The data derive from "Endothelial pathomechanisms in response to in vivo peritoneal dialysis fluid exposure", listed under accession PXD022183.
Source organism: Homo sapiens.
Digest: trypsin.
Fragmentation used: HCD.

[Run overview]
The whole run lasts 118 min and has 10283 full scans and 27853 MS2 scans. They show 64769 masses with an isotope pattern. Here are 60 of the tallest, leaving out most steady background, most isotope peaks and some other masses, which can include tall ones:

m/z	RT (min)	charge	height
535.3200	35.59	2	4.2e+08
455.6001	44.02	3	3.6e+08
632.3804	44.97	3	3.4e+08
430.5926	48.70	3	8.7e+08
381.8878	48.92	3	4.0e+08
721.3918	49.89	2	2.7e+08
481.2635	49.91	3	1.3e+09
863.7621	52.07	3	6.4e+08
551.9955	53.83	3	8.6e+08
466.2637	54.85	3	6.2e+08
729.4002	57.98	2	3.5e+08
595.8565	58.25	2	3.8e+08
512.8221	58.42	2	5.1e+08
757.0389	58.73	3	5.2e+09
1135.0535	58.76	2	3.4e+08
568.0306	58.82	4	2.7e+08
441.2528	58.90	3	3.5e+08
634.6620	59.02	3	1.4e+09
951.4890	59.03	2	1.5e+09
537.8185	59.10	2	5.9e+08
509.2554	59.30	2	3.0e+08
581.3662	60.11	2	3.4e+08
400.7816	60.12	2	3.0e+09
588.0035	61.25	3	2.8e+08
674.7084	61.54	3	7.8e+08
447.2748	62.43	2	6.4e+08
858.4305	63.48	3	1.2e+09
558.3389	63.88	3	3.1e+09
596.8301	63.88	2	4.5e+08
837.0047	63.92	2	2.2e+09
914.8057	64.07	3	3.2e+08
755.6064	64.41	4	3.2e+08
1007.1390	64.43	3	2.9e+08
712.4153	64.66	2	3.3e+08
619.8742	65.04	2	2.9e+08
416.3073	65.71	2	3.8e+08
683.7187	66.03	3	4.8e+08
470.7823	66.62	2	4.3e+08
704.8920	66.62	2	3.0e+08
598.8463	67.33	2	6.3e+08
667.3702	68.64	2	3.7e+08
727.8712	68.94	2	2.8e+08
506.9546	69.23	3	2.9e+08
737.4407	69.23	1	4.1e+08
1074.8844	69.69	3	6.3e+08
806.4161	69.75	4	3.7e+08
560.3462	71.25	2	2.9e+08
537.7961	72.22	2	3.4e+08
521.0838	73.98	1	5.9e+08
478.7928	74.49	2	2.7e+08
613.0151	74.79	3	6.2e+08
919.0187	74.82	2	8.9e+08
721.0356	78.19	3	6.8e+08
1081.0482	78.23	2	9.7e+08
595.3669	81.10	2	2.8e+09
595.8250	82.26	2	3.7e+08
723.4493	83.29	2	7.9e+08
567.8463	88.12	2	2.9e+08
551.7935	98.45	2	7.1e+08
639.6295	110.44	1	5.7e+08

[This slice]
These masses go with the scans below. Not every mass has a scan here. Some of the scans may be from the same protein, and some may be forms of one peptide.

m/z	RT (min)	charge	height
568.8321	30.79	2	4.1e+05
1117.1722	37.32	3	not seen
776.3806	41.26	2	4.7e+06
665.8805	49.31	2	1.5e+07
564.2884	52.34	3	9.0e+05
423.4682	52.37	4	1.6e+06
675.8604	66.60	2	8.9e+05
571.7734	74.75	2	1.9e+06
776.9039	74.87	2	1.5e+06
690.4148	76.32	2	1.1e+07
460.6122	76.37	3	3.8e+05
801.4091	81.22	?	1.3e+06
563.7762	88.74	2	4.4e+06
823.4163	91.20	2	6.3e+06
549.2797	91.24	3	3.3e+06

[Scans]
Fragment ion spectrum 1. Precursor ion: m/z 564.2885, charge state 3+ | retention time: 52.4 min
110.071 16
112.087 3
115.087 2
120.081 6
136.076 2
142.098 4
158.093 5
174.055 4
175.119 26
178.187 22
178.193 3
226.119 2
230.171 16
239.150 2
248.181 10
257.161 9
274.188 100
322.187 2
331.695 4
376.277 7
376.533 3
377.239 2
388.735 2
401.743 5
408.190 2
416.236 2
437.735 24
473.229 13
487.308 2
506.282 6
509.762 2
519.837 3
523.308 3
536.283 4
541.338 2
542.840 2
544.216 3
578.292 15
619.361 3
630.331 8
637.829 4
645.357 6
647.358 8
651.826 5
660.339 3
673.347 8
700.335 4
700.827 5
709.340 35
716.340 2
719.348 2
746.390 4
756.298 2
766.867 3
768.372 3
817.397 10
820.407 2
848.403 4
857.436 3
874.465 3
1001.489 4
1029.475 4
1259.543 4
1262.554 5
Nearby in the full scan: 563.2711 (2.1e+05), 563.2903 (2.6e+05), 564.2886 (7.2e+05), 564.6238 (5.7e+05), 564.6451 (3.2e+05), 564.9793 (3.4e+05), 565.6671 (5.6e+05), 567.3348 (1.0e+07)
Annotation: {"175.12": "y1", "274.19": "y2", "536.28": "y4", "673.35": "y5", "817.40": "y7", "1029.48": "y9", "377.24": "b1", "506.28": "b2", "331.70": "b3^2+", "874.47": "b5", "437.74": "b5^2+", "509.76": "b7^2+", "578.29": "b8^2+", "651.83": "b9^2+", "709.34": "b10^2+", "158.09": "y1-17", "257.16": "y2-17", "645.36": "b3-17", "857.44": "b5-17", "1001.49": "b7-17", "700.34": "b10-18^2+", "700.83": "b10-17^2+", "110.07": "H immonium", "112.09": "R-17 immonium", "120.08": "F immonium", "230.17": "whole tag"}
Possible peptides:
1. [TMT6plex]-FERPDGSHFDVR, near certain

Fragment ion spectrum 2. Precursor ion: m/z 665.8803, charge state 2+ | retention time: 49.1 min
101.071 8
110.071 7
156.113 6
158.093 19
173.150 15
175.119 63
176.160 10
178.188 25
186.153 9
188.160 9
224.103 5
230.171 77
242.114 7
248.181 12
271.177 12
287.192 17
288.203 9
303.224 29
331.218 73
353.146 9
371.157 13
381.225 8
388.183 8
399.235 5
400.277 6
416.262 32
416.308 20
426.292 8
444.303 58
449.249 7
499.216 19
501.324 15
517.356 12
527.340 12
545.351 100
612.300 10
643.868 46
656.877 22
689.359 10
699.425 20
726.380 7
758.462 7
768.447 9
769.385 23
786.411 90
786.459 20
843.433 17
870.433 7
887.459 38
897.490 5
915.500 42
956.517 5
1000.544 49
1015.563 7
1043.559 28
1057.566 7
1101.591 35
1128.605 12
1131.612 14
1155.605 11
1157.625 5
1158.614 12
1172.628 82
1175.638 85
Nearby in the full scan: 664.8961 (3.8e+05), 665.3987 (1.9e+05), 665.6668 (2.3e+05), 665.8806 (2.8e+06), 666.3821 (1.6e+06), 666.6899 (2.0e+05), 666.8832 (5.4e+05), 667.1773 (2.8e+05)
Annotation: {"175.12": "y1", "288.20": "y2", "416.26": "y3", "689.36": "y6", "786.41": "y7", "887.46": "y8", "1000.54": "y9", "331.22": "b1", "444.30": "b2", "545.35": "b3", "699.43": "b5", "786.46": "b6", "915.50": "b7", "1043.56": "b8", "158.09": "y1-17", "271.18": "y2-17", "399.24": "y3-17", "769.39": "y7-17", "870.43": "y8-17", "426.29": "b2-18", "527.34": "b3-18", "768.45": "b6-18", "897.49": "b7-18", "303.22": "a1", "416.31": "a2", "517.36": "a3", "758.46": "a6", "1015.56": "a8", "656.88": "precursor-18^2+", "224.10": "int(PGS-18)", "242.11": "int(PGS)", "371.16": "int(PGSE)", "499.22": "int(PGSEQ)", "612.30": "int(PGSEQI)", "101.07": "Q immonium", "230.17": "whole tag"}
Possible peptides:
1. [TMT6plex]-TITPGSEQIR, near certain

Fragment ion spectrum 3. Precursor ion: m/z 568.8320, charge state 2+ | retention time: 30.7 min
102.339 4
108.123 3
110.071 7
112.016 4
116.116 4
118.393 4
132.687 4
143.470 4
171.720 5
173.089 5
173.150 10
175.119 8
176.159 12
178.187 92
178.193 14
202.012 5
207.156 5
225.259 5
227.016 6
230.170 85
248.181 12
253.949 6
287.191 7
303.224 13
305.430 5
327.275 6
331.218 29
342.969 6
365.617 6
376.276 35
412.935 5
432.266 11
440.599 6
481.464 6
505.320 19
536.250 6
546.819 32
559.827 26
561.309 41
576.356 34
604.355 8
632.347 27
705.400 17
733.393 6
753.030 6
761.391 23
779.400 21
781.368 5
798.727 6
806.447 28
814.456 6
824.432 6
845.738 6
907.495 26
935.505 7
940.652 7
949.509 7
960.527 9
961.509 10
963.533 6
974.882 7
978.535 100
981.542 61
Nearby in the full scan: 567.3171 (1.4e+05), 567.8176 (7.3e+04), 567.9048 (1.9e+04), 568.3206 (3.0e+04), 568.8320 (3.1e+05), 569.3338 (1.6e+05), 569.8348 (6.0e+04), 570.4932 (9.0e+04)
Annotation: {"175.12": "y1", "432.27": "y3", "331.22": "b1", "604.36": "b4", "705.40": "b5", "806.45": "b6", "303.22": "a1", "576.36": "a4", "559.83": "precursor-18^2+", "230.17": "whole tag"}
Possible peptides:
1. [TMT6plex]-TATTTTRR, long shot

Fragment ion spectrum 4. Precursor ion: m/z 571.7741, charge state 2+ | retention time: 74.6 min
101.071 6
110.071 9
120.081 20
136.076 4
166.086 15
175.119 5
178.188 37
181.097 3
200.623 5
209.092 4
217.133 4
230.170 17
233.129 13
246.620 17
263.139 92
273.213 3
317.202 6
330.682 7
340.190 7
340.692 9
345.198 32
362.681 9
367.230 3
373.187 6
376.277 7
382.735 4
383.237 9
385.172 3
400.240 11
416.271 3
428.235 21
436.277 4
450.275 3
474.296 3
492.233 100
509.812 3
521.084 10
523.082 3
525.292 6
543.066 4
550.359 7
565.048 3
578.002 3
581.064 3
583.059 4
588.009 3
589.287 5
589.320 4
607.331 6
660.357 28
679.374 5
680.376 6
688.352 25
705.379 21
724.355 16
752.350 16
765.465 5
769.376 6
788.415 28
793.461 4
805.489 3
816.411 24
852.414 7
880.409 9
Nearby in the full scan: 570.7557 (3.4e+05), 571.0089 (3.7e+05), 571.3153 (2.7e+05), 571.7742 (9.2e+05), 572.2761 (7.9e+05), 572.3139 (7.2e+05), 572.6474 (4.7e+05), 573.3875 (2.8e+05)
Annotation: {"166.09": "y1", "263.14": "y2", "345.20": "b1", "492.23": "b2", "589.29": "b3", "752.35": "b4", "880.41": "b5", "373.19": "y3-18", "428.24": "b2-64", "525.29": "b3-64", "688.35": "b4-64", "816.41": "b5-64", "317.20": "a1", "724.36": "a4", "852.41": "a5", "101.07": "Q immonium", "120.08": "F immonium", "136.08": "Y immonium", "230.17": "whole tag"}
Possible peptides:
1. [TMT6plex]-DM[Oxidation]PYQPF, near certain

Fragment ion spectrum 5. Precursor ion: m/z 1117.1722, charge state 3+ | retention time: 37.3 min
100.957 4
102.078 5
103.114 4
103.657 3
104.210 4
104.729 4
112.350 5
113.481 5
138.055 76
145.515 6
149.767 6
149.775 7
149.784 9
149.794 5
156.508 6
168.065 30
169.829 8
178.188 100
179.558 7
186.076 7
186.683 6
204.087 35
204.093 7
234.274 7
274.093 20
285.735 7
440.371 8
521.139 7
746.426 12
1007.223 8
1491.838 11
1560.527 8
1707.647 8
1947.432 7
Annotation: none
Possible peptides: unidentified

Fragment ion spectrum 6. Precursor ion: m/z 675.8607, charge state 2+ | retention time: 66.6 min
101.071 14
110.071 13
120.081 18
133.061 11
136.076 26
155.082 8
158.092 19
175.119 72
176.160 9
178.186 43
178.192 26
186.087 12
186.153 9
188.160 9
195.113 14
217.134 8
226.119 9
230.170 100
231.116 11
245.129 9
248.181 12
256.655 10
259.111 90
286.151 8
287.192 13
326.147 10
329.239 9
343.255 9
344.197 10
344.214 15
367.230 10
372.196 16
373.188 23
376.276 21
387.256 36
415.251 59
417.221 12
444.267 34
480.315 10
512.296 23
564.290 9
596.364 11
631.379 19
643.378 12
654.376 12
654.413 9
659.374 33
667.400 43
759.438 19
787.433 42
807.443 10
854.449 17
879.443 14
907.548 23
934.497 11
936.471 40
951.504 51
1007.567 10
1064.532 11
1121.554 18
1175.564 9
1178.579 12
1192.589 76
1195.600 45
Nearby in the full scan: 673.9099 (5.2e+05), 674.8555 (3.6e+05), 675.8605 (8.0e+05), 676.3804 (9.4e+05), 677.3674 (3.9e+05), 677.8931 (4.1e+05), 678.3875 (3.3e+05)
Annotation: {"175.12": "y1", "417.22": "y4", "564.29": "y5", "936.47": "y8", "1064.53": "y10", "287.19": "b1", "344.21": "b2", "415.25": "b3", "659.37": "b5", "787.43": "b6", "934.50": "b7", "158.09": "y1-17", "286.15": "y2-17", "387.26": "a3", "631.38": "a5", "759.44": "a6", "226.12": "int(GAP)", "373.19": "int(PFQ)", "101.07": "Q immonium", "120.08": "F immonium", "230.17": "whole tag"}
Possible peptides:
1. [TMT6plex]-GGAPFQFGGQR, near certain

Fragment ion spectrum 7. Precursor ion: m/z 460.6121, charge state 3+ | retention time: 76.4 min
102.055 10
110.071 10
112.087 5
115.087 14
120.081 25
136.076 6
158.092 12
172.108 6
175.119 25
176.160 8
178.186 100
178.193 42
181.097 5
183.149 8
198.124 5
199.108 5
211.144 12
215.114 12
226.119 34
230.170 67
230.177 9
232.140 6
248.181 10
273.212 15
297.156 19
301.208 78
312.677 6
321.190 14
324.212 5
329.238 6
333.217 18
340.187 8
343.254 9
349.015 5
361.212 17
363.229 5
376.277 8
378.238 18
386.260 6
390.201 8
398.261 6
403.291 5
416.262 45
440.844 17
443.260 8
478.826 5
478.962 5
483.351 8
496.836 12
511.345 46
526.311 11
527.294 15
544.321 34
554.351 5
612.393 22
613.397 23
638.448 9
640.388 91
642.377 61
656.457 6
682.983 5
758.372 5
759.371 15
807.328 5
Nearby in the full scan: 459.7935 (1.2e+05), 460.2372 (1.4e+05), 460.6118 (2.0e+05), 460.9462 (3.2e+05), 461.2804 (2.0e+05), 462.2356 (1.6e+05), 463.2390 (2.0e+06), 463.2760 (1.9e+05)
Annotation: {"175.12": "y1", "232.14": "y2", "416.26": "y4", "544.32": "y5", "321.19": "y6^2+", "301.21": "b1", "398.26": "b2", "511.35": "b3", "640.39": "b4", "158.09": "y1-17", "215.11": "y2-17", "527.29": "y5-17", "312.68": "y6-17^2+", "273.21": "a1", "483.35": "a3", "612.39": "a4", "297.16": "int(PQA)", "340.19": "int(PLE)", "102.06": "E immonium", "112.09": "R-17 immonium", "230.17": "whole tag"}
Possible peptides:
1. [TMT6plex]-APLEVPQALGR, near certain

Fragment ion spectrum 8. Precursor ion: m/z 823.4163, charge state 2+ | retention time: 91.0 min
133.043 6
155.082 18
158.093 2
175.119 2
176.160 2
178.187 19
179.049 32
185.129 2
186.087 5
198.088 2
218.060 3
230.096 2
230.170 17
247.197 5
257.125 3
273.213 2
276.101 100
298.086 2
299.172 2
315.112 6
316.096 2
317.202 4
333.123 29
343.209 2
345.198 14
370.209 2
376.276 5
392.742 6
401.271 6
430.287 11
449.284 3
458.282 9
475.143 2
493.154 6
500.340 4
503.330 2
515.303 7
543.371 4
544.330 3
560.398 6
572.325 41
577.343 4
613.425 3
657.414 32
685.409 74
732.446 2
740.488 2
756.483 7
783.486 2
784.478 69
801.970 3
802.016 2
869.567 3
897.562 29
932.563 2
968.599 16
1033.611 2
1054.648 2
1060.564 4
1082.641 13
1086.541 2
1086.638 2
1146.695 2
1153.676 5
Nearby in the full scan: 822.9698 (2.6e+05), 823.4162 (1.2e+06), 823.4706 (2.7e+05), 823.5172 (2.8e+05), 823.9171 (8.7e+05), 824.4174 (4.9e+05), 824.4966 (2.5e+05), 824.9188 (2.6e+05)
Annotation: {"179.05": "y1", "276.10": "y2", "333.12": "y3", "493.15": "y4", "345.20": "b1", "458.28": "b2", "515.30": "b3", "572.33": "b4", "685.41": "b5", "784.48": "b6", "897.56": "b7", "968.60": "b8", "1082.64": "b9", "1153.68": "b10", "315.11": "y3-18", "475.14": "y4-18", "317.20": "a1", "430.29": "a2", "544.33": "a4", "657.41": "a5", "756.48": "a6", "869.57": "a7", "1054.65": "a9", "155.08": "int(GP)", "158.09": "int(AN-28)", "185.13": "int(LA)", "186.09": "int(AN)", "218.06": "int(C[Carbamidomethyl]G)", "257.13": "int(ANA)", "299.17": "int(LAN)", "370.21": "int(LANA)", "133.04": "C(cam) immonium", "230.17": "whole tag"}
Possible peptides:
1. [TMT6plex]-DLGGIVLANAC[Carbamidomethyl]GPC[Carbamidomethyl], near certain

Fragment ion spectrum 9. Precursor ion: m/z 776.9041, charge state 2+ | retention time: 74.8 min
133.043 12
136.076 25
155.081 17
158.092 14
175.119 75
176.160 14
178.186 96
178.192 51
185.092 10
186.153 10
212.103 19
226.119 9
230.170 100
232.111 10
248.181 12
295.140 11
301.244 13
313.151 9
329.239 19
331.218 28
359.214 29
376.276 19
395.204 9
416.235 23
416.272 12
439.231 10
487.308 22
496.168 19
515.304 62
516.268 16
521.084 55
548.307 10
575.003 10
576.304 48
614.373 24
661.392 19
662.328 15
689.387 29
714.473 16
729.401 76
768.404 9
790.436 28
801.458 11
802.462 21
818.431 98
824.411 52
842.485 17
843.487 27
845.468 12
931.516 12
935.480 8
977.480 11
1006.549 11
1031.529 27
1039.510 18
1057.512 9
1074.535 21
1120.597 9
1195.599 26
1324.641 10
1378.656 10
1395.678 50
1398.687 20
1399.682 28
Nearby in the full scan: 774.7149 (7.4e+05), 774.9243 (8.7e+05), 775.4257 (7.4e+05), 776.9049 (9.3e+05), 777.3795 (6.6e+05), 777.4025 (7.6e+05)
Annotation: {"175.12": "y1", "824.41": "y6", "359.21": "b1", "416.24": "b2", "515.30": "b3", "614.37": "b4", "729.40": "b5", "842.49": "b6", "158.09": "y1-17", "331.22": "a1", "487.31": "a3", "133.04": "C(cam) immonium", "136.08": "Y immonium", "230.17": "whole tag"}
Possible peptides:
1. [TMT6plex]-EGVVDIYNC[Carbamidomethyl]VR, near certain

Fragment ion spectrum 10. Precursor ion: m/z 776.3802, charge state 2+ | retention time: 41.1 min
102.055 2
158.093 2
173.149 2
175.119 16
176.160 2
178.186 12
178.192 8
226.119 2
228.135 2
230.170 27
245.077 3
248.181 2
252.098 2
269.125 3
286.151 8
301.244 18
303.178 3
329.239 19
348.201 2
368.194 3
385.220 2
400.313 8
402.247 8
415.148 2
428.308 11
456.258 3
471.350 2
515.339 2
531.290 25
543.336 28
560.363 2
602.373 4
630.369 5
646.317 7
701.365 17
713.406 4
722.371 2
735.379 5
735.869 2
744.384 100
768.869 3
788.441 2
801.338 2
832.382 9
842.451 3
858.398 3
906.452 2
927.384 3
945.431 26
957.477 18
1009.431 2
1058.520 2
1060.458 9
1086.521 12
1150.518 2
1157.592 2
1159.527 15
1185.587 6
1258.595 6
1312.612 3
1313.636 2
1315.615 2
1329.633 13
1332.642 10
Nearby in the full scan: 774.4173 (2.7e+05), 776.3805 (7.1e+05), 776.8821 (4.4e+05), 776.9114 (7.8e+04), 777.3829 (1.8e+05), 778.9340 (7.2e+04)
Annotation: {"175.12": "y1", "303.18": "y2", "402.25": "y3", "531.29": "y4", "646.32": "y5", "1009.43": "y8", "329.24": "b1", "428.31": "b2", "543.34": "b3", "630.37": "b4", "906.45": "b6", "1150.52": "b8", "158.09": "y1-17", "286.15": "y2-17", "385.22": "y3-17", "858.40": "y7-64", "945.43": "y8-64", "1060.46": "y9-64", "1159.53": "y10-64", "713.41": "b5-64", "842.45": "b6-64", "957.48": "b7-64", "1086.52": "b8-64", "1185.59": "b9-64", "301.24": "a1", "400.31": "a2", "515.34": "a3", "602.37": "a4", "744.38": "precursor-64^2+", "102.06": "E immonium", "230.17": "whole tag"}
Possible peptides:
1. [TMT6plex]-VVDSM[Oxidation]EDEVQR, near certain

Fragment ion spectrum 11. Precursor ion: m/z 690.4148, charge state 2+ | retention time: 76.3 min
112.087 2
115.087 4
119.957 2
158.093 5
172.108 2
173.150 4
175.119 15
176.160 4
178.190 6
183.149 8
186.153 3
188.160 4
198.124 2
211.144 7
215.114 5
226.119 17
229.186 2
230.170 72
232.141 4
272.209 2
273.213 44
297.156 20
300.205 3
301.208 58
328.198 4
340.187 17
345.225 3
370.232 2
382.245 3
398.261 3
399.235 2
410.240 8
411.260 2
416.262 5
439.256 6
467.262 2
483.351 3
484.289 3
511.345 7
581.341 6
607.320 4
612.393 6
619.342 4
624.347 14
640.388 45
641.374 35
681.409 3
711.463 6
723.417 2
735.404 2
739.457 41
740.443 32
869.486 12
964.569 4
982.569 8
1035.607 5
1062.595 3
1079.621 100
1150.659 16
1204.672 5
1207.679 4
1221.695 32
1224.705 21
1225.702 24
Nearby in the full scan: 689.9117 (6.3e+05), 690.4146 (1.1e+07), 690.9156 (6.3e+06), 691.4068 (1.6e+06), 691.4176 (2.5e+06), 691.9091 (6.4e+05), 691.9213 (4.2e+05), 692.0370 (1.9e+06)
Same neutral mass as scan 7, in a different charge state and at about the same time. Recurring here: that scan's b1, b2, b3, b4, y1, y2 and y4.
Annotation: {"175.12": "y1", "232.14": "y2", "345.23": "y3", "416.26": "y4", "641.37": "y6", "740.44": "y7", "869.49": "y8", "982.57": "y9", "1079.62": "y10", "301.21": "b1", "398.26": "b2", "511.35": "b3", "640.39": "b4", "739.46": "b5", "964.57": "b7", "1035.61": "b8", "158.09": "y1-17", "215.11": "y2-17", "328.20": "y3-17", "399.24": "y4-17", "624.35": "y6-17", "723.42": "y7-17", "1062.60": "y10-17", "273.21": "a1", "483.35": "a3", "612.39": "a4", "711.46": "a5", "681.41": "precursor-18^2+", "183.15": "int(PL-28)", "198.12": "int(PQ-28)", "211.14": "int(PL)", "226.12": "int(PQ)", "297.16": "int(PQA)", "340.19": "int(PLE)", "410.24": "int(PQAL)", "439.26": "int(PLEV)", "467.26": "int(PQALG)", "112.09": "R-17 immonium", "230.17": "whole tag"}
Possible peptides:
1. [TMT6plex]-APLEVPQALGR, near certain

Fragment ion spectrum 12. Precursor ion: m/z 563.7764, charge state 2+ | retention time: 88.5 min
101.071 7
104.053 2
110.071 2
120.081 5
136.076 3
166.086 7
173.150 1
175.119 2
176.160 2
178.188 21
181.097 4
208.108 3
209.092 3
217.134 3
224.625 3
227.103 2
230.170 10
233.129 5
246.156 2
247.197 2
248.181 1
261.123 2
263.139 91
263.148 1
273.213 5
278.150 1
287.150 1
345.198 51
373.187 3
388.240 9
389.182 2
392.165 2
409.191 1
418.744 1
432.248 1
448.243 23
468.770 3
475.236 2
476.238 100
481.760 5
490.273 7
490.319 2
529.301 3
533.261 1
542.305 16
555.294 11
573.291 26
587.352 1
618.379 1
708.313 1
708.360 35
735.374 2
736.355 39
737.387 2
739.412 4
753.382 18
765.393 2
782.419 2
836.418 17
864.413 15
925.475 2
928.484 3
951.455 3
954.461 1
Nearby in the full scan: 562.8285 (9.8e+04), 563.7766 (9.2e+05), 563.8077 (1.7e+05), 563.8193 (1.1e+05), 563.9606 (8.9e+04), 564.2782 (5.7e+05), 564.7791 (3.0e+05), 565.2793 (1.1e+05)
Relative to scan 4, the neutral mass is about 16.00 Da lighter. Recurring here: scan 4's b1, y1 and y2. Shifted by that mass: that scan's b2 to 476.24, b3 to 573.29, b4 to 736.36, b5 to 864.41.
Annotation: {"166.09": "y1", "263.14": "y2", "345.20": "b1", "476.24": "b2", "573.29": "b3", "736.36": "b4", "864.41": "b5", "373.19": "y3-18", "448.24": "a2", "708.36": "a4", "836.42": "a5", "233.13": "int(PY-28)", "261.12": "int(PY)", "389.18": "int(PYQ)", "392.17": "int(MPY)", "101.07": "Q immonium", "104.05": "M immonium", "120.08": "F immonium", "136.08": "Y immonium", "230.17": "whole tag"}
Possible peptides:
1. [TMT6plex]-DMPYQPF, near certain

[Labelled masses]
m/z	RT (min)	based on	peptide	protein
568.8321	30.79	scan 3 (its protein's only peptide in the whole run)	[TMT6plex]-TATTTTRR (only a guess)	TIMD4, if the peptide is right (rests on one peptide)
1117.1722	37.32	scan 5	unknown	-
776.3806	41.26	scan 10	[TMT6plex]-VVDSM[Oxidation]EDEVQR	FARSA
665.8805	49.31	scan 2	[TMT6plex]-TITPGSEQIR	ACO2
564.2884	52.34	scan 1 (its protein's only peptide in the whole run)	[TMT6plex]-FERPDGSHFDVR	POLDIP2 (rests on one peptide)
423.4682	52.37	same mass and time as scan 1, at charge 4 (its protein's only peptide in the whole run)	[TMT6plex]-FERPDGSHFDVR	POLDIP2 (rests on one peptide)
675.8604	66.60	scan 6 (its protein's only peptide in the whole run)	[TMT6plex]-GGAPFQFGGQR	DIDO1 (rests on one peptide)
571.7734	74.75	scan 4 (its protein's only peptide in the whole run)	[TMT6plex]-DM[Oxidation]PYQPF	EIF3D (rests on one peptide)
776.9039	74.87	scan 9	[TMT6plex]-EGVVDIYNC[Carbamidomethyl]VR	PTPRM
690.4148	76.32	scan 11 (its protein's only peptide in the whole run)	[TMT6plex]-APLEVPQALGR	CSPG4 (rests on one peptide)
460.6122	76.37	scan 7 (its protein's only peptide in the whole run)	[TMT6plex]-APLEVPQALGR	CSPG4 (rests on one peptide)
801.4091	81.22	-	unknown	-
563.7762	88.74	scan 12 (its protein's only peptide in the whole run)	[TMT6plex]-DMPYQPF	EIF3D (rests on one peptide)
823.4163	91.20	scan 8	[TMT6plex]-DLGGIVLANAC[Carbamidomethyl]GPC[Carbamidomethyl]	ACO2
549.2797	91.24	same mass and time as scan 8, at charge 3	[TMT6plex]-DLGGIVLANAC[Carbamidomethyl]GPC[Carbamidomethyl]	ACO2

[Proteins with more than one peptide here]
- Scans 2 and 8: 2 peptides of Aconitate hydratase, mitochondrial (ACO2, Q99798). These scans cover residues 415-424 and 438-451 of its 780 residues.